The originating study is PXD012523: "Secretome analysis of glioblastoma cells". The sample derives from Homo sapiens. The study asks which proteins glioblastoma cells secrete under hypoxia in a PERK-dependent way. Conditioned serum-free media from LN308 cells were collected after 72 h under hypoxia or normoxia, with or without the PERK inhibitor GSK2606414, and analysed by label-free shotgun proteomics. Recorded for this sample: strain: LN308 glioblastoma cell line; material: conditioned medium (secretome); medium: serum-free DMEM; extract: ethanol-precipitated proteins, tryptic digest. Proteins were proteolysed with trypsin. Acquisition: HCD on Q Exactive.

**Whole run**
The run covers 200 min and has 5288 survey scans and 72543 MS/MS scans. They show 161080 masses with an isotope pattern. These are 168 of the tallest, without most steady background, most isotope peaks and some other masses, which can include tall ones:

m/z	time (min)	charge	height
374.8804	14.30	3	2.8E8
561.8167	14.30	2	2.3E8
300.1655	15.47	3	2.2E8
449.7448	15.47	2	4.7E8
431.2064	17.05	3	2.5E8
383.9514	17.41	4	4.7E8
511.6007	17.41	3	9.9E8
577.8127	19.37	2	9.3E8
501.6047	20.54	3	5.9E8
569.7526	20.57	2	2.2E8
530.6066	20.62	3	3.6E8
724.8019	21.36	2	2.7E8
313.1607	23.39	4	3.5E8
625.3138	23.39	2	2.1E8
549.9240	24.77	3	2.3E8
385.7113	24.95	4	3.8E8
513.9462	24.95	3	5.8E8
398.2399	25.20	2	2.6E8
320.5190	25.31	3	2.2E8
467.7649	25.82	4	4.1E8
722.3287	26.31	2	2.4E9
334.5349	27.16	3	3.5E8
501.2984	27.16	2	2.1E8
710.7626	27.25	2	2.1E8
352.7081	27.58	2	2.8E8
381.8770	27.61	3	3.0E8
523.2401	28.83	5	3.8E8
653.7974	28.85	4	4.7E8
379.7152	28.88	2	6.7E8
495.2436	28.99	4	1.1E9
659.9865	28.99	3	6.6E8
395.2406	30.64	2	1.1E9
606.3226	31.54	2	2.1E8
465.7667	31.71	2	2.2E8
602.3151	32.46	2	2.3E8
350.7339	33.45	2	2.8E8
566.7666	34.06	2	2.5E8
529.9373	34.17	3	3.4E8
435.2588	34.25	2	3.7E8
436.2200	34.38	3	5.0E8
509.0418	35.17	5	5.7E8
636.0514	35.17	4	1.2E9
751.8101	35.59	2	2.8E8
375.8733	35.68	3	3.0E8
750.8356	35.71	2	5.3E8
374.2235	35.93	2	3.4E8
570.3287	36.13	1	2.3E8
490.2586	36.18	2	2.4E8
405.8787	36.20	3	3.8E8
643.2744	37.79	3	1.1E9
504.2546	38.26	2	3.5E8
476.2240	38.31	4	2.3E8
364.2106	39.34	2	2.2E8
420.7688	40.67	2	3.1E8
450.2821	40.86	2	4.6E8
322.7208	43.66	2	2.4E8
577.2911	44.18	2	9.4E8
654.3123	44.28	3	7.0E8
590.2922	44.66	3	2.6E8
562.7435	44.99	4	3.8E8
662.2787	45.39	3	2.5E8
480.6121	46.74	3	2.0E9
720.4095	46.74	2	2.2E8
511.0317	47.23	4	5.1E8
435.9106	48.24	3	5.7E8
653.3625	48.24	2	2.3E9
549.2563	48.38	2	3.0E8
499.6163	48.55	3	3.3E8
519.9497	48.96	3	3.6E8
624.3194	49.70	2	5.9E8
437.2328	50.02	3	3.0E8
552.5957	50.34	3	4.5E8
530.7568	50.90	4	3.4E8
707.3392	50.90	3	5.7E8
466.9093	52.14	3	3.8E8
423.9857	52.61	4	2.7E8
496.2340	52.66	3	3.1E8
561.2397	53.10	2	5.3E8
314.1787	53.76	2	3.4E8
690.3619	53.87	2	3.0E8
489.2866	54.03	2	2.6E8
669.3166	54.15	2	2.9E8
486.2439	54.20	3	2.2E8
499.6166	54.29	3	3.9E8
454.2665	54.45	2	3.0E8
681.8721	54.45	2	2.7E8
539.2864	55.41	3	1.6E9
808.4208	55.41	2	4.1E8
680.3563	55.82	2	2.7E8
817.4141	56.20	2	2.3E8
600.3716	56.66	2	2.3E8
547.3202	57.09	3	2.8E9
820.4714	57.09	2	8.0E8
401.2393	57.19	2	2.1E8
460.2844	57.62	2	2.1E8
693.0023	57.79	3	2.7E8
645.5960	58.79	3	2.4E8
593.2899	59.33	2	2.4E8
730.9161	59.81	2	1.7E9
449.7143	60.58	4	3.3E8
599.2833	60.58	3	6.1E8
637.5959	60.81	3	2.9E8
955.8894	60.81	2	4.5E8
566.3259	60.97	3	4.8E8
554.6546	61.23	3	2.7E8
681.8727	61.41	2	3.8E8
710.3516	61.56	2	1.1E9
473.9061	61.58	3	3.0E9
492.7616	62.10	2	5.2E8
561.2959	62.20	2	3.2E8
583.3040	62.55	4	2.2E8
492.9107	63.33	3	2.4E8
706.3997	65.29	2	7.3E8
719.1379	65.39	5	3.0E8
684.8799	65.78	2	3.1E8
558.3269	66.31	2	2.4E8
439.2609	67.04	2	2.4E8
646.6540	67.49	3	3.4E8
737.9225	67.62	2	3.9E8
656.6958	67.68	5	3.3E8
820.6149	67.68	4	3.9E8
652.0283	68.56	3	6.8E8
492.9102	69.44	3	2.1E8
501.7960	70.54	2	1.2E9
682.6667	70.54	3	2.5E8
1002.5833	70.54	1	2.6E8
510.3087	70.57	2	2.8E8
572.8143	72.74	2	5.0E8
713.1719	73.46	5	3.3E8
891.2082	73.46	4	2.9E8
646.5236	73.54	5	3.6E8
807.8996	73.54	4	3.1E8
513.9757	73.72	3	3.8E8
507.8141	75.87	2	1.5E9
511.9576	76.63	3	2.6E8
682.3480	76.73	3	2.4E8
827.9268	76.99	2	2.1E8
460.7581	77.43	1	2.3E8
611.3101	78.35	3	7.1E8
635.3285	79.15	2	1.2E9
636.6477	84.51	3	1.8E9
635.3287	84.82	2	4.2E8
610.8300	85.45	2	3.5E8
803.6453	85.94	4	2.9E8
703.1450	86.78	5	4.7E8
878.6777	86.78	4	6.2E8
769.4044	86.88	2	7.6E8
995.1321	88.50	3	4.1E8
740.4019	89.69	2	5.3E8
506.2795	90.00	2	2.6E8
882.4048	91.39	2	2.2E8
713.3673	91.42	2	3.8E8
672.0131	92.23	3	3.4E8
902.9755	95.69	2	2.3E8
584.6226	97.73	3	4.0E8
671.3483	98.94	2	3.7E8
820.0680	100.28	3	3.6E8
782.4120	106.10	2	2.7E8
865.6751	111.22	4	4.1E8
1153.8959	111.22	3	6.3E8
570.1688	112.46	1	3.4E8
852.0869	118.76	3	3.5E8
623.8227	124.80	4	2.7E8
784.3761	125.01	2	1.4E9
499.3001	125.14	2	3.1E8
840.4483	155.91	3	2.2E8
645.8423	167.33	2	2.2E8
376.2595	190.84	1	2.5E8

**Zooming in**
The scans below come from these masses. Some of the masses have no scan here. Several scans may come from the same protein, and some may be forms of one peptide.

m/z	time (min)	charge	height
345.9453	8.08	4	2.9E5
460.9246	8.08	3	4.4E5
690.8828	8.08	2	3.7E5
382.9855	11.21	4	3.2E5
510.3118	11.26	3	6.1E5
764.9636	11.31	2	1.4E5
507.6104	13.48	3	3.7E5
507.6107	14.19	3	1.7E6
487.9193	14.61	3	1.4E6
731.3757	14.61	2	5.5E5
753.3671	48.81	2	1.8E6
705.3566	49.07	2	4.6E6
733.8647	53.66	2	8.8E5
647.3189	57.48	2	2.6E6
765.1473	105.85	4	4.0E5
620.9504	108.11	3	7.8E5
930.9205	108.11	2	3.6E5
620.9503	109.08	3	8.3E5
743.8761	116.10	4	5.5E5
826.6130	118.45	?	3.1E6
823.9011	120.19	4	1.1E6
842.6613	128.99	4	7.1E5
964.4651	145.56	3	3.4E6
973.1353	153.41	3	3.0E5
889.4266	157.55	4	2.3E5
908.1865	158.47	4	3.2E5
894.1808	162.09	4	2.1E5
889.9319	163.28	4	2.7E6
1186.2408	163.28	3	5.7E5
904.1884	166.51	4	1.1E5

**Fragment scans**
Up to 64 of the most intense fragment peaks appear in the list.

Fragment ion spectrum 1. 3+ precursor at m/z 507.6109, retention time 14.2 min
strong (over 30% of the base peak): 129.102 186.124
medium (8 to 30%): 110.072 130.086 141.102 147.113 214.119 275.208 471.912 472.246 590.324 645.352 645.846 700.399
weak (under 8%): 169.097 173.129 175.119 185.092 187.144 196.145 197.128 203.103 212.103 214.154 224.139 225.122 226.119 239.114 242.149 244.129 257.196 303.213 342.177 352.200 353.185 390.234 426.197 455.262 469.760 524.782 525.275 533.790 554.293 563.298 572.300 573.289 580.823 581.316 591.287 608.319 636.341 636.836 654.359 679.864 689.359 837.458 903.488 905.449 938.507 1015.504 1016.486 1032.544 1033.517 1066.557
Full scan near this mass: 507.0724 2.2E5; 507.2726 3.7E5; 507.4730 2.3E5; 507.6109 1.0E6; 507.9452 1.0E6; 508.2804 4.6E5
Identified fragments: 147.113 = y1 | 275.208 = y2 | 390.234 = y3 | 700.399 = y6 | 837.458 = y7 | 938.507 = y8 | 469.760 = y8(2+) | 1066.557 = y9 | 533.790 = y9(2+) | 590.324 = y10(2+) | 654.359 = y11(2+) | 214.119 = b2 | 342.177 = b3 | 455.262 = b4 | 129.102 = y1-H2O | 130.086 = y1-NH3 | 257.196 = y2-H2O | 524.782 = y9-H2O(2+) | 525.275 = y9-NH3(2+) | 645.352 = y11-H2O(2+) | 645.846 = y11-NH3(2+) | 1015.504 = b9-NH3 | 186.124 = a2 | 212.103 = internal-PN | 214.154 = internal-QL-CO | 239.114 = internal-TH | 242.149 = internal-QL | 244.129 = internal-DK | 426.197 = internal-PNVD | 554.293 = internal-PNVDK | 110.072 = imm H
Peptide: [Carbamidomethyl]-GVQLQTHPNVDKK 0.70
From: Coatomer subunit delta (ARCN1, P48444), if the peptide is right

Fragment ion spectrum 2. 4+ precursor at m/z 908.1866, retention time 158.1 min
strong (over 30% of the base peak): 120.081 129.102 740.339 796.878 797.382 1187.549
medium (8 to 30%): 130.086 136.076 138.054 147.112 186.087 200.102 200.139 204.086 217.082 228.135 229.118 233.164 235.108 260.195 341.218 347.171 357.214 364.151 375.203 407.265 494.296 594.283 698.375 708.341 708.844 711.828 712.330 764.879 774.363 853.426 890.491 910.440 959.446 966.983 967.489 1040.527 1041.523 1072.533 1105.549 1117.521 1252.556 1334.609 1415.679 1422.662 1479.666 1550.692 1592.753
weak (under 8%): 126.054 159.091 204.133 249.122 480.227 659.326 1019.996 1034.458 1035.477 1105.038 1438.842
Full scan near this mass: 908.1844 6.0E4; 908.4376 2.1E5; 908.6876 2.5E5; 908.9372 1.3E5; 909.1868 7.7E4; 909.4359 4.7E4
Identified fragments: 147.112 = y1 | 260.195 = y2 | 407.265 = y3 | 204.133 = y3(2+) | 494.296 = y4 | 1034.458 = y8 | 1252.556 = y10 | 1422.662 = y12 | 711.828 = y12(2+) | 1479.666 = y13 | 740.339 = y13(2+) | 1592.753 = y14 | 796.878 = y14(2+) | 853.426 = y15(2+) | 910.440 = y16(2+) | 966.983 = y17(2+) | 1040.527 = y18(2+) | 1105.038 = y19(2+) | 357.214 = b3 | 659.326 = b6 | 774.363 = b7 | 959.446 = b9 | 480.227 = b9(2+) | 1072.533 = b10 | 1187.549 = b11 | 594.283 = b11(2+) | 1334.609 = b12 | 1550.692 = b14 | 129.102 = y1-H2O | 130.086 = y1-NH3 | 1415.679 = y13-CH4SO | 708.341 = y13-CH4SO(2+) | 764.879 = y14-CH4SO(2+) | 186.087 = internal-GQ | 200.139 = internal-LN-CO | 217.082 = internal-DT | 228.135 = internal-LN | 229.118 = internal-LD | 235.108 = internal-FS | 341.218 = internal-LNL | 364.151 = internal-FSE | 375.203 = internal-FLN | 120.081 = imm F | 708.844 = y13-CH4SO(2+) isotope | 712.330 = y12(2+) isotope | 797.382 = y14(2+) isotope | 967.489 = y17(2+) isotope | 1105.549 = y19(2+) isotope
Peptide: KLDTNSDGQLDFSEFLNLIGGLAM[Oxidation]AC[Carbamidomethyl]H[Carbamidomethyl]DSFLK 0.70
From: Protein S100-A11 (S100A11, P31949), if the peptide is right

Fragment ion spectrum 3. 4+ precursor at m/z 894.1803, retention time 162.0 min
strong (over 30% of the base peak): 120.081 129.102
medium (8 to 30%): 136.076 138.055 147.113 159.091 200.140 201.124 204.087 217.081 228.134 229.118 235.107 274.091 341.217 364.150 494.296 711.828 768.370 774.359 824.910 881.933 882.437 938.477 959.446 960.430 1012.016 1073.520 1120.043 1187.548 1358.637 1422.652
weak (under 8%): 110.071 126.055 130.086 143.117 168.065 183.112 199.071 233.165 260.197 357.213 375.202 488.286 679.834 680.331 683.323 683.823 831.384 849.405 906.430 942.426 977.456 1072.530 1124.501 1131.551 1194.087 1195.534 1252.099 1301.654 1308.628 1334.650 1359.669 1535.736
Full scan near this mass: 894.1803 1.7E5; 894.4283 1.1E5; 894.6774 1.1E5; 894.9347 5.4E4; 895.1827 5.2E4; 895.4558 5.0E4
Identified fragments: 147.113 = y1 | 260.197 = y2 | 494.296 = y4 | 906.430 = y7 | 977.456 = y8 | 1124.501 = y9 | 1195.534 = y10 | 1308.628 = y11 | 683.323 = y12(2+) | 1422.652 = y13 | 711.828 = y13(2+) | 1535.736 = y14 | 768.370 = y14(2+) | 824.910 = y15(2+) | 881.933 = y16(2+) | 938.477 = y17(2+) | 1012.016 = y18(2+) | 1120.043 = y20(2+) | 357.213 = b3 | 774.359 = b7 | 831.384 = b8 | 959.446 = b9 | 1072.530 = b10 | 1187.548 = b11 | 129.102 = y1-H2O | 130.086 = y1-NH3 | 960.430 = y8-NH3 | 679.834 = y13-CH4SO(2+) | 942.426 = b9-NH3 | 199.071 = internal-DT-H2O | 200.140 = internal-LN-CO | 201.124 = internal-LD-CO | 217.081 = internal-DT | 228.134 = internal-LN | 229.118 = internal-LD | 235.107 = internal-FS | 341.217 = internal-LNL | 364.150 = internal-FSE | 375.202 = internal-FLN | 488.286 = internal-FLNL | 110.071 = imm H | 120.081 = imm F | 680.331 = y13-CH4SO(2+) isotope | 683.823 = y12(2+) isotope | 882.437 = y16(2+) isotope
Peptide: KLDTNSDGQLDFSEFLNLIGGLAM[Oxidation]AC[Carbamidomethyl]HDSFLK via the M+1 peak 0.90
From: Protein S100-A11 (S100A11, P31949)

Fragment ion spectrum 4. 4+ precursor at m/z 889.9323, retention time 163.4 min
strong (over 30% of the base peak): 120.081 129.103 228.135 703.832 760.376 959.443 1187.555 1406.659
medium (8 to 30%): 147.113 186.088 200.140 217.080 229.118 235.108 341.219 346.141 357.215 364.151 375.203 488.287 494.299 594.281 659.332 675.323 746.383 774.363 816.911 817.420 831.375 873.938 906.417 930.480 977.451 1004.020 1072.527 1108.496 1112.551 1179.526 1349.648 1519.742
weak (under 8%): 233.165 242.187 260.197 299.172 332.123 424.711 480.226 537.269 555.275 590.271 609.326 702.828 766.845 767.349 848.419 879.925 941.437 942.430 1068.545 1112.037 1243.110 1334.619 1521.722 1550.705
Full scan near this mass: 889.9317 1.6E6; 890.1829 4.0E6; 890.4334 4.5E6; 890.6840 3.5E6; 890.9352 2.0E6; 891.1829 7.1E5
Identified fragments: 147.113 = y1 | 260.197 = y2 | 494.299 = y4 | 609.326 = y5 | 746.383 = y6 | 906.417 = y7 | 977.451 = y8 | 1108.496 = y9 | 1179.526 = y10 | 590.271 = y10(2+) | 1349.648 = y12 | 675.323 = y12(2+) | 1406.659 = y13 | 703.832 = y13(2+) | 1519.742 = y14 | 760.376 = y14(2+) | 816.911 = y15(2+) | 873.938 = y16(2+) | 930.480 = y17(2+) | 1004.020 = y18(2+) | 1068.545 = y19(2+) | 1112.037 = y20(2+) | 1243.110 = y22(2+) | 242.187 = b2 | 357.215 = b3 | 659.332 = b6 | 774.363 = b7 | 831.375 = b8 | 959.443 = b9 | 480.226 = b9(2+) | 1072.527 = b10 | 1187.555 = b11 | 594.281 = b11(2+) | 1334.619 = b12 | 1550.705 = b14 | 129.103 = y1-H2O | 555.275 = b5-NH3 | 941.437 = b9-H2O | 942.430 = b9-NH3 | 702.828 = b13-NH3(2+) | 766.845 = b14-H2O(2+) | 767.349 = b14-NH3(2+) | 186.088 = internal-GQ | 200.140 = internal-LN-CO | 217.080 = internal-DT | 228.135 = internal-LN | 229.118 = internal-LD | 235.108 = internal-FS | 299.172 = internal-GQL | 341.219 = internal-LNL | 346.141 = internal-FSE-H2O | 364.151 = internal-FSE | 375.203 = internal-FLN | 488.287 = internal-FLNL | 120.081 = imm F | 817.420 = y15(2+) isotope
Peptide: KLDTNSDGQLDFSEFLNLIGGLAMAC[Carbamidomethyl]HDSFLK 0.99
From: Protein S100-A11 (S100A11, P31949)

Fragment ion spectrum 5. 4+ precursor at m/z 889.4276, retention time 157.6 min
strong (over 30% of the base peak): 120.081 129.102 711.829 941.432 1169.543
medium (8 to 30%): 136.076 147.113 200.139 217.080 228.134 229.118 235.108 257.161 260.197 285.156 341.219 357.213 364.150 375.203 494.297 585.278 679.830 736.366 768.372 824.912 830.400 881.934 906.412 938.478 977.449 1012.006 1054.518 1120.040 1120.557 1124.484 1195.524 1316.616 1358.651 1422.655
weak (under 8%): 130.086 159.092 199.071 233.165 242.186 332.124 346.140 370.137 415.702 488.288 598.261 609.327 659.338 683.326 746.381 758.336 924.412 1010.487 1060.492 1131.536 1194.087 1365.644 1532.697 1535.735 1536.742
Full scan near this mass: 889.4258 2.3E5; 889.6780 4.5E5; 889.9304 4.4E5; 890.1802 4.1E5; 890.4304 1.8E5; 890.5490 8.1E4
Against scan 4, this peptide measures about 2.02 Da lighter. Shared peaks include that scan's b6, y1, y2, y4, y5, y6, y7 and y8.
Identified fragments: 147.113 = y1 | 260.197 = y2 | 494.297 = y4 | 609.327 = y5 | 746.381 = y6 | 906.412 = y7 | 977.449 = y8 | 1124.484 = y9 | 1195.524 = y10 | 598.261 = y10(2+) | 1365.644 = y12 | 683.326 = y12(2+) | 1422.655 = y13 | 711.829 = y13(2+) | 1535.735 = y14 | 768.372 = y14(2+) | 824.912 = y15(2+) | 881.934 = y16(2+) | 938.478 = y17(2+) | 1012.006 = y18(2+) | 1120.040 = y20(2+) | 242.186 = b2 | 357.213 = b3 | 659.338 = b6 | 941.432 = b9 | 1054.518 = b10 | 1169.543 = b11 | 585.278 = b11(2+) | 1316.616 = b12 | 1532.697 = b14 | 1010.487 = b18(2+) | 129.102 = y1-H2O | 130.086 = y1-NH3 | 1060.492 = y9-CH4SO | 1358.651 = y13-CH4SO | 679.830 = y13-CH4SO(2+) | 924.412 = b9-NH3 | 758.336 = b14-NH3(2+) | 199.071 = internal-DT-H2O | 200.139 = internal-LN-CO | 217.080 = internal-DT | 228.134 = internal-LN | 229.118 = internal-LD | 235.108 = internal-FS | 341.219 = internal-LNL | 346.140 = internal-FSE-H2O | 364.150 = internal-FSE | 370.137 = internal-SD[Dehydrated]GQ | 375.203 = internal-FLN | 488.288 = internal-FLNL | 120.081 = imm F | 1536.742 = y14 isotope
Peptide: KLDTNSD[Dehydrated]GQLDFSEFLNLIGGLAM[Oxidation]AC[Carbamidomethyl]HDSFLK 0.80
From: Protein S100-A11 (S100A11, P31949), if the peptide is right

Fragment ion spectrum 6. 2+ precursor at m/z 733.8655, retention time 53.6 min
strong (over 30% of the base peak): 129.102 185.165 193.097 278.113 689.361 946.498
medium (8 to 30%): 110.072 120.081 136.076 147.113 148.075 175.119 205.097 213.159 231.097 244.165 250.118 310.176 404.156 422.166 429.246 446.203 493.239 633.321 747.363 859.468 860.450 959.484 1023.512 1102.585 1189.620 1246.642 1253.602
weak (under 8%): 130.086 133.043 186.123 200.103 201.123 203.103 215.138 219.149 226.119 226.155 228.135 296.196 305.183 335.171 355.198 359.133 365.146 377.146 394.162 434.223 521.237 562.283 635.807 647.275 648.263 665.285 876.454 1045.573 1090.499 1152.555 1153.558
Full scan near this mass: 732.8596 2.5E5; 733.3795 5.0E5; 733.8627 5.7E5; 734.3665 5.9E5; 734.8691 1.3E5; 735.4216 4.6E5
Identified fragments: 147.113 = y1 | 244.165 = y2 | 429.246 = y4 | 689.361 = y6 | 859.468 = y8 | 946.498 = y9 | 1045.573 = y10 | 1102.585 = y11 | 1189.620 = y12 | 1246.642 = y13 | 278.113 = b2 | 365.146 = b3 | 422.166 = b4 | 521.237 = b5 | 665.285 = b7 | 129.102 = y1-H2O | 130.086 = y1-NH3 | 226.155 = y2-H2O | 355.198 = y3-NH3 | 404.156 = b4-H2O | 647.275 = b7-H2O | 193.097 = a1 | 250.118 = a2 | 493.239 = a5 | 226.119 = internal-QP | 446.203 = internal-PYGQ | 136.076 = imm Y
Peptide: [Carbamidomethyl]-YGSGVSGIPYGQPK 0.90
From: Sialidase-1 (NEU1, Q99519)

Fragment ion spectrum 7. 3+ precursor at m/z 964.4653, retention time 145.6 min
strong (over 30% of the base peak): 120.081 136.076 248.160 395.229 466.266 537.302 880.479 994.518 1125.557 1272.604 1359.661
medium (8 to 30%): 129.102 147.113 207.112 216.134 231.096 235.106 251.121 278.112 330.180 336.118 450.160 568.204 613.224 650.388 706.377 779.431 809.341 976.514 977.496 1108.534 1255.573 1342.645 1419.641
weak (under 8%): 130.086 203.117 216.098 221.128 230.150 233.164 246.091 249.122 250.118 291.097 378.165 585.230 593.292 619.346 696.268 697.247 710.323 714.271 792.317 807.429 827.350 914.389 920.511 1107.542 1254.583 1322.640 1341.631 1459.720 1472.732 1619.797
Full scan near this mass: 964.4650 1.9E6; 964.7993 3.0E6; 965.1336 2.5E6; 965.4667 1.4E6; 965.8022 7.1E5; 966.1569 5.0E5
Identified fragments: 147.113 = y1 | 248.160 = y2 | 395.229 = y3 | 466.266 = y4 | 537.302 = y5 | 650.388 = y6 | 779.431 = y7 | 880.479 = y8 | 994.518 = y9 | 1125.557 = y10 | 1359.661 = y12 | 1472.732 = y13 | 1619.797 = y14 | 336.118 = b3 | 450.160 = b4 | 613.224 = b5 | 714.271 = b6 | 827.350 = b7 | 914.389 = b8 | 1419.641 = b12 | 710.323 = b12(2+) | 129.102 = y1-H2O | 130.086 = y1-NH3 | 230.150 = y2-H2O | 976.514 = y9-H2O | 977.496 = y9-NH3 | 1107.542 = y10-H2O | 1108.534 = y10-NH3 | 1342.645 = y12-NH3 | 696.268 = b6-H2O | 697.247 = b6-NH3 | 809.341 = b7-H2O | 585.230 = a5 | 207.112 = internal-SF-CO | 216.098 = internal-NT | 216.134 = internal-SK | 221.128 = internal-FT-CO | 231.096 = internal-TE | 235.106 = internal-SF | 246.091 = internal-MN | 249.122 = internal-FT | 250.118 = internal-YN-CO | 278.112 = internal-YN | 378.165 = internal-TEF | 120.081 = imm F | 136.076 = imm Y
Peptide: DGYNYTLSKTEFLSFMNTELAAFTK 0.99
From: Protein S100-A11 (S100A11, P31949)

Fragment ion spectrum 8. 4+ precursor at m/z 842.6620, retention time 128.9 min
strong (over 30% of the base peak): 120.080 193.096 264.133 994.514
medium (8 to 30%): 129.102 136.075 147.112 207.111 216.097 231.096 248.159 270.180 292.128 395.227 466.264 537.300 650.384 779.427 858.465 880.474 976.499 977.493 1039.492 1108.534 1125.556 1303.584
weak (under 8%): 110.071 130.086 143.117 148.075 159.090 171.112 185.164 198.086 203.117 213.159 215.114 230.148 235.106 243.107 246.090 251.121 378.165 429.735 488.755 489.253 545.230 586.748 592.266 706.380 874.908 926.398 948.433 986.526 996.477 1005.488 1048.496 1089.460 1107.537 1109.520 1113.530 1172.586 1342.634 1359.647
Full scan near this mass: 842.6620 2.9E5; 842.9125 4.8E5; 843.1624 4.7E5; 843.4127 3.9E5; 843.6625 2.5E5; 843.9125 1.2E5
Identified fragments: -
Peptide: no confident match

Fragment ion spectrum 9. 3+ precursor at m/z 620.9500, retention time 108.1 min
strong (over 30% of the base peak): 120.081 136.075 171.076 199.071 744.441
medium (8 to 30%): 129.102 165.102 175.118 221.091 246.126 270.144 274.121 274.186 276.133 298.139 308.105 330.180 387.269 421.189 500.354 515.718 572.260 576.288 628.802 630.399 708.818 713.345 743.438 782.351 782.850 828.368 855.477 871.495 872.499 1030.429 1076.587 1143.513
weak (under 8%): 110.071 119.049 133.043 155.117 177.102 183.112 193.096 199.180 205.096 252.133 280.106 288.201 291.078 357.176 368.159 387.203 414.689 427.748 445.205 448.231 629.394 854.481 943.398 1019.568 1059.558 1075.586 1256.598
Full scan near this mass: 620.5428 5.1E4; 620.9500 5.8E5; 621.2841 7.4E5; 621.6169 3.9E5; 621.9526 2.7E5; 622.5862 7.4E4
Identified fragments: 175.118 = y1 | 448.231 = y3 | 576.288 = y5 | 713.345 = y6 | 357.176 = y6(2+) | 828.368 = y7 | 414.689 = y7(2+) | 943.398 = y8 | 1030.429 = y9 | 515.718 = y9(2+) | 1143.513 = y10 | 572.260 = y10(2+) | 1256.598 = y11 | 628.802 = y11(2+) | 708.818 = y12(2+) | 782.351 = y13(2+) | 199.071 = b2 | 298.139 = b3 | 445.205 = b4 | 171.076 = a2 | 270.144 = a3 | 246.126 = internal-C[Carbamidomethyl]L-CO | 274.121 = internal-C[Carbamidomethyl]L | 308.105 = internal-FC[Carbamidomethyl] | 387.203 = internal-C[Carbamidomethyl]LL | 421.189 = internal-FC[Carbamidomethyl]L | 110.071 = imm H | 120.081 = imm F | 133.043 = imm C(cam) | 782.850 = y13(2+) isotope
Peptide: [Delta:H(2)C(2)]-DGVFC[Carbamidomethyl]LLSDDHGASWR 0.85
From: Sialidase-1 (NEU1, Q99519)

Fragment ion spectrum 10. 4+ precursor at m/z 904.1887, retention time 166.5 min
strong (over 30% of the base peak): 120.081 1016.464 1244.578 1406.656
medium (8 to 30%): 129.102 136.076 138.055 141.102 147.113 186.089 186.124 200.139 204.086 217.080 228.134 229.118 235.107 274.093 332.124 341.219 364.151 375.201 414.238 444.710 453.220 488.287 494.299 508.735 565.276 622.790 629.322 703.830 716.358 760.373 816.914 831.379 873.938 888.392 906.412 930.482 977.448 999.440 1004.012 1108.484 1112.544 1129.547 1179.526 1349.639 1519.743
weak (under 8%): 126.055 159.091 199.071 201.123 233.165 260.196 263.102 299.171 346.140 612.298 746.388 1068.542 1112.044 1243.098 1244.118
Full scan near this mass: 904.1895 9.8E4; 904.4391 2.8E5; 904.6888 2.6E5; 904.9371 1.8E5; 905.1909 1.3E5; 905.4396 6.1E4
Compared with scan 4, this peptide measures about 57.03 Da heavier. Recurring here: scan 4's y14(2+), y15(2+), y16(2+), y17(2+), y18(2+), y19(2+), y20(2+) and y22(2+). Shifted by that mass: that scan's b3 to 414.238, b6 to 716.358, b7 to 831.379, b8 to 888.392, b9 to 1016.464.
Identified fragments: 147.113 = y1 | 260.196 = y2 | 494.299 = y4 | 746.388 = y6 | 906.412 = y7 | 977.448 = y8 | 1108.484 = y9 | 1179.526 = y10 | 1349.639 = y12 | 1406.656 = y13 | 703.830 = y13(2+) | 1519.743 = y14 | 760.373 = y14(2+) | 816.914 = y15(2+) | 873.938 = y16(2+) | 930.482 = y17(2+) | 1004.012 = y18(2+) | 1068.542 = y19(2+) | 1112.044 = y20(2+) | 1243.098 = y22(2+) | 186.124 = b1 | 414.238 = b3 | 629.322 = b5 | 716.358 = b6 | 831.379 = b7 | 888.392 = b8 | 444.710 = b8(2+) | 1016.464 = b9 | 508.735 = b9(2+) | 1129.547 = b10 | 565.276 = b10(2+) | 1244.578 = b11 | 622.790 = b11(2+) | 129.102 = y1-H2O | 141.102 = b2-H2O(2+) | 612.298 = b5-NH3 | 999.440 = b9-NH3 | 199.071 = internal-DT-H2O | 200.139 = internal-LN-CO | 201.123 = internal-LD-CO | 217.080 = internal-DT | 228.134 = internal-LN | 229.118 = internal-LD | 235.107 = internal-FS | 263.102 = internal-DF | 299.171 = internal-GQL | 341.219 = internal-LNL | 346.140 = internal-FSE-H2O | 364.151 = internal-FSE | 375.201 = internal-FLN | 488.287 = internal-FLNL | 120.081 = imm F | 1112.544 = y20(2+) isotope
Peptide: [Carbamidomethyl]-KLDTNSDGQLDFSEFLNLIGGLAMAC[Carbamidomethyl]HDSFLK 0.60; or K[Carbamidomethyl]LDTNSDGQLDFSEFLNLIGGLAMAC[Carbamidomethyl]HDSFLK 0.25
From: Protein S100-A11 (S100A11, P31949)

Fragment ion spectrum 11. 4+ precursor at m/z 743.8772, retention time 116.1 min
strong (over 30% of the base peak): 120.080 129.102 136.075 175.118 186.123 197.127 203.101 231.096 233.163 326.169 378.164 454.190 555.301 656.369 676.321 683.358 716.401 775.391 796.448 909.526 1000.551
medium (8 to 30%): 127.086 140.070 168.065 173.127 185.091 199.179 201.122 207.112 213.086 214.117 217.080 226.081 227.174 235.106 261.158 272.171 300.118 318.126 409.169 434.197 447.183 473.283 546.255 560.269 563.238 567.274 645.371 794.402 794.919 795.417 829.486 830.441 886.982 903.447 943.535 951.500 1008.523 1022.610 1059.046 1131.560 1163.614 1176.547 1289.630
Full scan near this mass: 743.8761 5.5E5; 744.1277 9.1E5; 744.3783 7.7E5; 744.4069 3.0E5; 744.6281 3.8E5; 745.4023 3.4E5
Identified fragments: 175.118 = y1 | 656.369 = y6 | 794.919 = y14(2+) | 830.441 = y15(2+) | 886.982 = y16(2+) | 951.500 = y17(2+) | 1059.046 = y19(2+) | 231.096 = b2 | 378.164 = b3 | 213.086 = b2-H2O | 560.269 = b5-H2O | 203.101 = a2 | 120.080 = imm F | 795.417 = y14(2+) isotope
Peptide: TEFLSFMNTELAAFTKNQKDPGVLDR 0.90
From: Protein S100-A11 (S100A11, P31949)

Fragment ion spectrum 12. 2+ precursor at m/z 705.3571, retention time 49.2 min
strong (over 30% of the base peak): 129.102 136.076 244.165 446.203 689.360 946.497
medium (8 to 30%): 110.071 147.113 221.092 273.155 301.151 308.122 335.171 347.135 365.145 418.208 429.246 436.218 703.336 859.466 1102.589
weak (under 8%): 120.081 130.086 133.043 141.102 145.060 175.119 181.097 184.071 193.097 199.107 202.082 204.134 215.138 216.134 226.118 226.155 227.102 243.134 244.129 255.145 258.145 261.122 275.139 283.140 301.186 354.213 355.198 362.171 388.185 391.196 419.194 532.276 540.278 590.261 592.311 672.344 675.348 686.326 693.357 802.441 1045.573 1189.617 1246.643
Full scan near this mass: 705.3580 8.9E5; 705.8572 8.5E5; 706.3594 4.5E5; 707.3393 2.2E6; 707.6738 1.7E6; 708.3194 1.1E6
Against scan 6, this peptide measures about 57.02 Da lighter. The peaks in common include that scan's y4, y6, y8, y9, y10, y11, y12 and y13. Moved by the same mass: scan 6's b2 to 221.092, b3 to 308.122, b4 to 365.145.
Identified fragments: 147.113 = y1 | 244.165 = y2 | 429.246 = y4 | 592.311 = y5 | 689.360 = y6 | 802.441 = y7 | 859.466 = y8 | 946.497 = y9 | 1045.573 = y10 | 1102.589 = y11 | 1189.617 = y12 | 1246.643 = y13 | 221.092 = b2 | 308.122 = b3 | 365.145 = b4 | 129.102 = y1-H2O | 130.086 = y1-NH3 | 226.155 = y2-H2O | 354.213 = y3-H2O | 355.198 = y3-NH3 | 347.135 = b4-H2O | 446.203 = b5-H2O | 590.261 = b7-H2O | 703.336 = b8-H2O | 193.097 = a2 | 145.060 = internal-GS | 184.071 = internal-GSG-H2O | 202.082 = internal-GSG | 226.118 = internal-QP | 244.129 = internal-SGV | 258.145 = internal-SGI | 261.122 = internal-PY | 283.140 = internal-GQP | 301.151 = internal-GSGV | 136.076 = imm Y
Peptide: YGSGVSGIPYGQPK 0.99
From: Sialidase-1 (NEU1, Q99519)

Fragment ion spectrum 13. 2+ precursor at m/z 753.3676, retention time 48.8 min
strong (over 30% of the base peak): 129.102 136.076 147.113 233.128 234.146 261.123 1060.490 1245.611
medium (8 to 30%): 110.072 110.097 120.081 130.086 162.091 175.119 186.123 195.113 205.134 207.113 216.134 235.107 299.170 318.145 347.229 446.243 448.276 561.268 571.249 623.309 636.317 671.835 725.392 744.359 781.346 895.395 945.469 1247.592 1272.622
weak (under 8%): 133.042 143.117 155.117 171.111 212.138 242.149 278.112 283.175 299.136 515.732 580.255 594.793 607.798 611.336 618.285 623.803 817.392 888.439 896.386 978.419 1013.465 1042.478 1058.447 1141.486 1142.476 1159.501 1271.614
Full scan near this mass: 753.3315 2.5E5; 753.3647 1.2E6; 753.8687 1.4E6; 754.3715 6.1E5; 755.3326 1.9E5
Identified fragments: 147.113 = y1 | 234.146 = y2 | 347.229 = y3 | 448.276 = y4 | 611.336 = y5 | 725.392 = y6 | 888.439 = y7 | 945.469 = y8 | 1060.490 = y9 | 594.793 = y10(2+) | 1245.611 = y11 | 623.309 = y11(2+) | 261.123 = b2 | 318.145 = b3 | 446.243 = b4 | 561.268 = b5 | 618.285 = b6 | 781.346 = b7 | 895.395 = b8 | 1058.447 = b9 | 1159.501 = b10 | 580.255 = b10(2+) | 129.102 = y1-H2O | 130.086 = y1-NH3 | 216.134 = y2-H2O | 1042.478 = y9-H2O | 1141.486 = b10-H2O | 1142.476 = b10-NH3 | 571.249 = b10-H2O(2+) | 162.091 = a1 | 233.128 = a2 | 744.359 = prec-H2O(2+) | 186.123 = internal-GK | 278.112 = internal-YN | 136.076 = imm Y
Peptide: [Delta:H(2)C(2)]-YAGKDGYNYTLSK 0.40
From: Protein S100-A11 (S100A11, P31949), if the peptide is right

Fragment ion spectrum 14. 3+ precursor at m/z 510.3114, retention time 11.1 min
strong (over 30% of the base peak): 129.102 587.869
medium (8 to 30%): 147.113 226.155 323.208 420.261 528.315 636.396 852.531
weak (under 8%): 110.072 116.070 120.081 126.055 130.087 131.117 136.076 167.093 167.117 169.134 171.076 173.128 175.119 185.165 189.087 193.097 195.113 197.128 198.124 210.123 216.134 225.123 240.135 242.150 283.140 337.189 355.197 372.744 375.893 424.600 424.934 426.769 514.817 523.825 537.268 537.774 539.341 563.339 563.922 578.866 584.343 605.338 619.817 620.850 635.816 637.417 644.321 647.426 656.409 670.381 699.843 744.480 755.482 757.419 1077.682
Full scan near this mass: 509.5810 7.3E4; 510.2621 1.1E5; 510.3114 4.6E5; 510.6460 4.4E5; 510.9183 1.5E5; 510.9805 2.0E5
Identified fragments: 147.113 = y1 | 216.134 = y4(2+) | 528.315 = y5 | 656.409 = y6 | 755.482 = y7 | 852.531 = y8 | 426.769 = y8(2+) | 1077.682 = y10 | 539.341 = y10(2+) | 587.869 = y11(2+) | 636.396 = y12(2+) | 424.600 = y12(3+) | 355.197 = b3 | 129.102 = y1-H2O | 130.087 = y1-NH3 | 240.135 = b2-H2O | 337.189 = b3-H2O | 757.419 = b7-NH3 | 283.140 = internal-PGQ | 323.208 = internal-KPP | 420.261 = internal-KPPP | 647.426 = internal-PPKPVK | 424.934 = y12(3+) isotope
Peptide: [Acetyl]-SKPPPKPVKPGQVK 0.99
From: Osteoclast-stimulating factor 1 (OSTF1, Q92882)

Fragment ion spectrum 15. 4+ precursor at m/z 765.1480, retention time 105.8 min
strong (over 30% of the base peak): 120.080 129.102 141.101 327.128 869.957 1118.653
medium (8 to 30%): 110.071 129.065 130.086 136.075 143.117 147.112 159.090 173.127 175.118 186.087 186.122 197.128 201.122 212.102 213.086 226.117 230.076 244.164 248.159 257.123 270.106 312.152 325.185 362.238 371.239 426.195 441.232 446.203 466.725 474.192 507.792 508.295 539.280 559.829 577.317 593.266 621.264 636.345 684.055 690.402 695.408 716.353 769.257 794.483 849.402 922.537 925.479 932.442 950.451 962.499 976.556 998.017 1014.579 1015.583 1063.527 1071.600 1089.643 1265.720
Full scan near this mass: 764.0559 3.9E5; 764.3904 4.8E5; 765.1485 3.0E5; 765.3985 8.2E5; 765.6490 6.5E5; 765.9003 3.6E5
Identified fragments: 147.112 = y1 | 362.238 = y3 | 695.408 = y6 | 794.483 = y7 | 922.537 = y8 | 1118.653 = y10 | 559.829 = y10(2+) | 1265.720 = y11 | 869.957 = y15(2+) | 962.499 = y17(2+) | 998.017 = y18(2+) | 716.353 = b7 | 950.451 = b9 | 1063.527 = b10 | 129.102 = y1-H2O | 130.086 = y1-NH3 | 925.479 = y16-NH3(2+) | 226.117 = b2-NH3 | 932.442 = b9-H2O | 466.725 = b9-H2O(2+) | 129.065 = internal-AG | 173.127 = internal-SL-CO | 186.087 = internal-GQ | 197.128 = internal-PV | 201.122 = internal-SL | 212.102 = internal-PN | 230.076 = internal-ND | 257.123 = internal-AGQ | 325.185 = internal-PVQ | 327.128 = internal-PND | 621.264 = internal-PNDFF | 120.080 = imm F
Peptide: NKSGSLEFSIAGQPNDFFPVQVSFVSKK 0.90
From: Coatomer subunit delta (ARCN1, P48444)

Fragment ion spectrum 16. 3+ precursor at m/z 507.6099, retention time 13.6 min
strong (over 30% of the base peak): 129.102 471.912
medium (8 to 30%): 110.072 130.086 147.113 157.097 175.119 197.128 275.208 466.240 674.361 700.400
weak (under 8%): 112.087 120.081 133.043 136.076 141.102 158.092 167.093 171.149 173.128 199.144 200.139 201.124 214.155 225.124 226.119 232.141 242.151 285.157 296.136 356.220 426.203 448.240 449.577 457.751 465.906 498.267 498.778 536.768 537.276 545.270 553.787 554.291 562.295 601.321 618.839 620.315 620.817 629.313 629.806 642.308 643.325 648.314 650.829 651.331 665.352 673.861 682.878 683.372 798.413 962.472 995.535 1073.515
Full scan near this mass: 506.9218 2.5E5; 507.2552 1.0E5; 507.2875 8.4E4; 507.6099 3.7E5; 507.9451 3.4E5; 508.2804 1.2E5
Identified fragments: 147.113 = y1 | 275.208 = y2 | 700.400 = y6 | 995.535 = y8 | 498.267 = y8(2+) | 562.295 = y9(2+) | 618.839 = y10(2+) | 157.097 = b2 | 285.157 = b3 | 130.086 = y1-NH3 | 683.372 = y6-NH3 | 553.787 = y9-NH3(2+) | 673.861 = y11-H2O(2+) | 674.361 = y11-NH3(2+) | 129.102 = a2 | 214.155 = internal-QL-CO | 242.151 = internal-QL | 296.136 = internal-TH[Carbamidomethyl] | 537.276 = internal-LQTH[Carbamidomethyl] | 554.291 = internal-PNVDK | 110.072 = imm H
Peptide: GVQLQTH[Carbamidomethyl]PNVDKK 0.75
From: Coatomer subunit delta (ARCN1, P48444), if the peptide is right

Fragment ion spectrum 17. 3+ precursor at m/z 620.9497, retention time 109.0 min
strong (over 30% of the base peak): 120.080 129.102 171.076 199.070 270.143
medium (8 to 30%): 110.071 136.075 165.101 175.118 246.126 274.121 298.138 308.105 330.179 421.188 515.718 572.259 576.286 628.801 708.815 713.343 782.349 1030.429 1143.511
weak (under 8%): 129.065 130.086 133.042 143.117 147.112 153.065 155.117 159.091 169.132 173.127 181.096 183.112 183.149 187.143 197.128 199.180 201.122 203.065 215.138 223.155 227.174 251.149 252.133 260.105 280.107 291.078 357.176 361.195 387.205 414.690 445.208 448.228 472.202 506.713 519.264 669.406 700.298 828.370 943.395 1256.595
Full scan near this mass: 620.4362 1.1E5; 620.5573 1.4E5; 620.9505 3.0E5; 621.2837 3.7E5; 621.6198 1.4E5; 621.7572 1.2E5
Same precursor as scan 9. Recurring here: that scan's y9, y9(2+), y10, y10(2+), y11, y11(2+), y12(2+) and y13(2+).
Identified fragments: 175.118 = y1 | 361.195 = y2 | 448.228 = y3 | 519.264 = y4 | 576.286 = y5 | 713.343 = y6 | 357.176 = y6(2+) | 828.370 = y7 | 414.690 = y7(2+) | 943.395 = y8 | 472.202 = y8(2+) | 1030.429 = y9 | 515.718 = y9(2+) | 1143.511 = y10 | 572.259 = y10(2+) | 1256.595 = y11 | 628.801 = y11(2+) | 708.815 = y12(2+) | 782.349 = y13(2+) | 199.070 = b2 | 298.138 = b3 | 445.208 = b4 | 506.713 = y9-H2O(2+) | 700.298 = y12-NH3(2+) | 171.076 = a2 | 270.143 = a3 | 129.065 = internal-GA | 173.127 = internal-LS-CO | 183.112 = internal-LS-H2O | 199.180 = internal-LL-CO | 201.122 = internal-LS | 203.065 = internal-SD | 227.174 = internal-LL | 246.126 = internal-C[Carbamidomethyl]L-CO | 274.121 = internal-C[Carbamidomethyl]L | 308.105 = internal-FC[Carbamidomethyl] | 387.205 = internal-C[Carbamidomethyl]LL | 421.188 = internal-FC[Carbamidomethyl]L | 110.071 = imm H | 120.080 = imm F | 133.042 = imm C(cam) | 159.091 = imm W
Peptide: [Delta:H(2)C(2)]-DGVFC[Carbamidomethyl]LLSDDHGASWR 0.85
From: Sialidase-1 (NEU1, Q99519)

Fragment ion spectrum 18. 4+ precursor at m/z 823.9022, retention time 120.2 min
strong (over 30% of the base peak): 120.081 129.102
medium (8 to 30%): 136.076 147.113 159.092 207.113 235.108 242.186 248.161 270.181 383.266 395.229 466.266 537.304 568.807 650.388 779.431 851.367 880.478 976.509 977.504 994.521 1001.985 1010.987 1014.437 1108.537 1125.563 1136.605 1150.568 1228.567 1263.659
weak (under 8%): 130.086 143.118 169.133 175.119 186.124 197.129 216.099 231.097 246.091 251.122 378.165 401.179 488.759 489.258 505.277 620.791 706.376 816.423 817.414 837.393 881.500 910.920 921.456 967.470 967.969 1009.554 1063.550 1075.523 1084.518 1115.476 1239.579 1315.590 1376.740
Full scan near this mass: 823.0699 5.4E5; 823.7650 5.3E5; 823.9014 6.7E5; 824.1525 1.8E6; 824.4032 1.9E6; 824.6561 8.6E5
Against scan 7, the neutral mass is about 401.21 Da heavier. Shared peaks include that scan's y3, y4, y5, y6, y7, y8, y9 and y10. Moved by the same mass: scan 7's b4 to 851.367 (b8 here), b5 to 1014.437 (b9 here), b6 to 1115.476 (b10 here), b7 to 1228.567 (b11 here), b8 to 1315.590 (b12 here).
Identified fragments: 147.113 = y1 | 248.161 = y2 | 395.229 = y3 | 466.266 = y4 | 537.304 = y5 | 650.388 = y6 | 779.431 = y7 | 880.478 = y8 | 994.521 = y9 | 1125.563 = y10 | 235.108 = b2 | 851.367 = b8 | 1014.437 = b9 | 1115.476 = b10 | 1228.567 = b11 | 1315.590 = b12 | 837.393 = b15(2+) | 910.920 = b16(2+) | 967.470 = b17(2+) | 1010.987 = b18(2+) | 1084.518 = b19(2+) | 129.102 = y1-H2O | 130.086 = y1-NH3 | 976.509 = y9-H2O | 488.759 = y9-H2O(2+) | 1108.537 = y10-NH3 | 1001.985 = b18-H2O(2+) | 1075.523 = b19-H2O(2+) | 207.113 = a2 | 186.124 = internal-GK | 216.099 = internal-NT | 231.097 = internal-TE | 246.091 = internal-MN | 378.165 = internal-TEF | 120.081 = imm F | 136.076 = imm Y | 489.258 = y9-H2O(2+) isotope | 967.969 = b17(2+) isotope | 977.504 = y9-H2O isotope
Peptide: YAGKD[Dehydrated]GYNYTLSKTEFLSFMNTELAAFTK 0.80
From: Protein S100-A11 (S100A11, P31949), if the peptide is right

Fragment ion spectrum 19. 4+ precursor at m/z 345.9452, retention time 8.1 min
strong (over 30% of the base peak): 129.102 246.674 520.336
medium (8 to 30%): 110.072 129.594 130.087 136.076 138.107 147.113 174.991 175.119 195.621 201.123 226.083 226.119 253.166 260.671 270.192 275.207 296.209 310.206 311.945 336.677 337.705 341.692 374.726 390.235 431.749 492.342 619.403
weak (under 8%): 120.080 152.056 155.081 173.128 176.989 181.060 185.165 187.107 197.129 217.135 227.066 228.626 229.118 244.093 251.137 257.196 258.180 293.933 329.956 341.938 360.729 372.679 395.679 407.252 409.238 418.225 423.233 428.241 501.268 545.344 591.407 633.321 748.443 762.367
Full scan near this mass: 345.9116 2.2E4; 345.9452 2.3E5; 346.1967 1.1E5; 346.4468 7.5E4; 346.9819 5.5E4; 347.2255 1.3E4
Identified fragments: 147.113 = y1 | 275.207 = y2 | 138.107 = y2(2+) | 390.235 = y3 | 195.621 = y3(2+) | 633.321 = y5 | 762.367 = y6 | 423.233 = y10(3+) | 270.192 = b2 | 520.336 = b4 | 260.671 = b4(2+) | 619.403 = b5 | 310.206 = b5(2+) | 748.443 = b6 | 374.726 = b6(2+) | 431.749 = b7(2+) | 129.102 = y1-H2O | 130.087 = y1-NH3 | 257.196 = y2-H2O | 258.180 = y2-NH3 | 129.594 = y2-NH3(2+) | 187.107 = y3-NH3(2+) | 501.268 = y4-H2O | 251.137 = y4-H2O(2+) | 372.679 = y6-H2O(2+) | 253.166 = b2-NH3 | 492.342 = a4 | 591.407 = a5 | 341.692 = prec-NH3(4+) | 201.123 = internal-VE-CO | 226.083 = internal-EN-H2O | 229.118 = internal-VE | 244.093 = internal-EN | 407.252 = internal-RLH | 110.072 = imm H
Peptide: IRLHVENEDKK 0.99
From: Coatomer subunit delta (ARCN1, P48444)

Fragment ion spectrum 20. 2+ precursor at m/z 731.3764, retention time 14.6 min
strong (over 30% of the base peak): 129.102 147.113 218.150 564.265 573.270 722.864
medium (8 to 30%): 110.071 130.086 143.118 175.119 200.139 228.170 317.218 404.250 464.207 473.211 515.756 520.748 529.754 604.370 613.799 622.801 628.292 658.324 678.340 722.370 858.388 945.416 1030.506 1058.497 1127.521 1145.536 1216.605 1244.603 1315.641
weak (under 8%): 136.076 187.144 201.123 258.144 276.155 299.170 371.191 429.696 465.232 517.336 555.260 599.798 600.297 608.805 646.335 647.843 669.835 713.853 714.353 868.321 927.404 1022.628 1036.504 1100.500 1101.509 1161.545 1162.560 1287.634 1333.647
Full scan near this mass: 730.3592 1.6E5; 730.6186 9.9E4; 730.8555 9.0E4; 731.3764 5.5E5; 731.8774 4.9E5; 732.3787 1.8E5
Identified fragments: 147.113 = y1 | 218.150 = y2 | 317.218 = y3 | 404.250 = y4 | 517.336 = y5 | 604.370 = y6 | 465.232 = b4 | 628.292 = b5 | 858.388 = b7 | 429.696 = b7(2+) | 945.416 = b8 | 473.211 = b8(2+) | 1058.497 = b9 | 529.754 = b9(2+) | 1145.536 = b10 | 573.270 = b10(2+) | 1244.603 = b11 | 622.801 = b11(2+) | 1315.641 = b12 | 658.324 = b12(2+) | 129.102 = y1-H2O | 130.086 = y1-NH3 | 200.139 = y2-H2O | 201.123 = y2-NH3 | 927.404 = b8-H2O | 464.207 = b8-H2O(2+) | 520.748 = b9-H2O(2+) | 1127.521 = b10-H2O | 564.265 = b10-H2O(2+) | 613.799 = b11-H2O(2+) | 600.297 = a5 | 1030.506 = a9 | 1216.605 = a11 | 722.370 = prec-H2O(2+) | 722.864 = prec-NH3(2+) | 258.144 = internal-SVA | 110.071 = imm H | 136.076 = imm Y
Peptide: GRNHYTESISVAK 0.98
From: Sialidase-1 (NEU1, Q99519)

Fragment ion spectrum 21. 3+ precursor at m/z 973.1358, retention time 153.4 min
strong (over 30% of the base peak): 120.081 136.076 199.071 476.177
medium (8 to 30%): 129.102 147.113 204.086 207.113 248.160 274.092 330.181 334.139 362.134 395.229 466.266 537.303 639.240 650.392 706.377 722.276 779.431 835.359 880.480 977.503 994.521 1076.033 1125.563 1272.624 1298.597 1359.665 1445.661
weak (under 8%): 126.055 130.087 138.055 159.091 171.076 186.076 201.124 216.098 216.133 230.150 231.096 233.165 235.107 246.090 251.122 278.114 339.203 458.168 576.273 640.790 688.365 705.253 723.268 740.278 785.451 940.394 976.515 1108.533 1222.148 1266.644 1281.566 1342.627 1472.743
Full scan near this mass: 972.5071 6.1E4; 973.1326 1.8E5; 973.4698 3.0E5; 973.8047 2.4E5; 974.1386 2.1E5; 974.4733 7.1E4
Compared with scan 7, the neutral mass is about 26.01 Da heavier. Recurring here: that scan's y5, y6, y7, y8, y9, y10, y12 and y13. Shifted by that mass: that scan's b3 to 362.134, b4 to 476.177, b5 to 639.240, b12 to 1445.661.
Identified fragments: 147.113 = y1 | 248.160 = y2 | 395.229 = y3 | 466.266 = y4 | 537.303 = y5 | 650.392 = y6 | 779.431 = y7 | 880.480 = y8 | 994.521 = y9 | 1125.563 = y10 | 1272.624 = y11 | 1359.665 = y12 | 1472.743 = y13 | 199.071 = b2 | 362.134 = b3 | 476.177 = b4 | 639.240 = b5 | 1298.597 = b11 | 1445.661 = b12 | 129.102 = y1-H2O | 130.087 = y1-NH3 | 230.150 = y2-H2O | 976.515 = y9-H2O | 977.503 = y9-NH3 | 1108.533 = y10-NH3 | 1342.627 = y12-NH3 | 458.168 = b4-H2O | 722.276 = b6-H2O | 723.268 = b6-NH3 | 835.359 = b7-H2O | 576.273 = b10-H2O(2+) | 1281.566 = b11-NH3 | 640.790 = b11-H2O(2+) | 171.076 = a2 | 334.139 = a3 | 201.124 = internal-LS | 207.113 = internal-SF-CO | 216.098 = internal-NT | 216.133 = internal-SK | 231.096 = internal-TE | 235.107 = internal-SF | 246.090 = internal-MN | 278.114 = internal-YN | 120.081 = imm F | 136.076 = imm Y
Peptide: [Delta:H(2)C(2)]-DGYNYTLSKTEFLSFMNTELAAFTK 0.90
From: Protein S100-A11 (S100A11, P31949)

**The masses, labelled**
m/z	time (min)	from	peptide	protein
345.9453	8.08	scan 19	IRLHVENEDKK	ARCN1
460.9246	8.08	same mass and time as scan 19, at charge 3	IRLHVENEDKK	ARCN1
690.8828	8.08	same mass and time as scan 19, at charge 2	IRLHVENEDKK	ARCN1
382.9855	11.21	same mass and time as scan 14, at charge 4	[Acetyl]-SKPPPKPVKPGQVK	OSTF1
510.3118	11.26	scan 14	[Acetyl]-SKPPPKPVKPGQVK	OSTF1
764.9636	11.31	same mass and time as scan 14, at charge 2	[Acetyl]-SKPPPKPVKPGQVK	OSTF1
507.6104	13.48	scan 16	GVQLQTH[Carbamidomethyl]PNVDKK (uncertain)	ARCN1, if the peptide is right
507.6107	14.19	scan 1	[Carbamidomethyl]-GVQLQTHPNVDKK (uncertain)	ARCN1, if the peptide is right
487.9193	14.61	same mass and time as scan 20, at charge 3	GRNHYTESISVAK	NEU1
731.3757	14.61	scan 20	GRNHYTESISVAK	NEU1
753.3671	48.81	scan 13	[Delta:H(2)C(2)]-YAGKDGYNYTLSK (only a guess)	S100A11, if the peptide is right
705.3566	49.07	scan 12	YGSGVSGIPYGQPK	NEU1
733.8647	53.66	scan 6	[Carbamidomethyl]-YGSGVSGIPYGQPK	NEU1
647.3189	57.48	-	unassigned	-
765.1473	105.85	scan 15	NKSGSLEFSIAGQPNDFFPVQVSFVSKK	ARCN1
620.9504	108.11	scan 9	[Delta:H(2)C(2)]-DGVFC[Carbamidomethyl]LLSDDHGASWR	NEU1
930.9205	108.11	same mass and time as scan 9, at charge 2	[Delta:H(2)C(2)]-DGVFC[Carbamidomethyl]LLSDDHGASWR	NEU1
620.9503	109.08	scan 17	[Delta:H(2)C(2)]-DGVFC[Carbamidomethyl]LLSDDHGASWR	NEU1
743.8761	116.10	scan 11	TEFLSFMNTELAAFTKNQKDPGVLDR	S100A11
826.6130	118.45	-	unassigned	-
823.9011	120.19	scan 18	YAGKD[Dehydrated]GYNYTLSKTEFLSFMNTELAAFTK (uncertain)	S100A11, if the peptide is right
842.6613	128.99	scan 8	unassigned	-
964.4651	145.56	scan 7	DGYNYTLSKTEFLSFMNTELAAFTK	S100A11
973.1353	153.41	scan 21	[Delta:H(2)C(2)]-DGYNYTLSKTEFLSFMNTELAAFTK	S100A11
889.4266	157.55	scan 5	KLDTNSD[Dehydrated]GQLDFSEFLNLIGGLAM[Oxidation]AC[Carbamidomethyl]HDSFLK (uncertain)	S100A11, if the peptide is right
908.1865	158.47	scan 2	KLDTNSDGQLDFSEFLNLIGGLAM[Oxidation]AC[Carbamidomethyl]H[Carbamidomethyl]DSFLK (uncertain)	S100A11, if the peptide is right
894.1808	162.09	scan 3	KLDTNSDGQLDFSEFLNLIGGLAM[Oxidation]AC[Carbamidomethyl]HDSFLK via the M+1 peak	S100A11
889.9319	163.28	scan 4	KLDTNSDGQLDFSEFLNLIGGLAMAC[Carbamidomethyl]HDSFLK	S100A11
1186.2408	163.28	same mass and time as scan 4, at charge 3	KLDTNSDGQLDFSEFLNLIGGLAMAC[Carbamidomethyl]HDSFLK	S100A11
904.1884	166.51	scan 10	[Carbamidomethyl]-KLDTNSDGQLDFSEFLNLIGGLAMAC[Carbamidomethyl]HDSFLK (site uncertain)	S100A11

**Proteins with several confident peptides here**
- Scans 3, 4, 7, 10, 11 and 21: 3 peptides of Protein S100-A11 (S100A11, P31949). These scans cover residues 28-62 and 66-97 of its 105 residues. Scans 2, 5, 13 and 18 may belong here too.
- Scans 6, 9, 12, 17 and 20: 3 peptides of Sialidase-1 (NEU1, Q99519). These scans cover residues 226-255 and 396-408 of its 415 residues.
- Scans 15 and 19: 2 peptides of Coatomer subunit delta (ARCN1, P48444). These scans cover residues 313-323 and 449-476 of its 511 residues. Scans 1 and 16 may belong here too.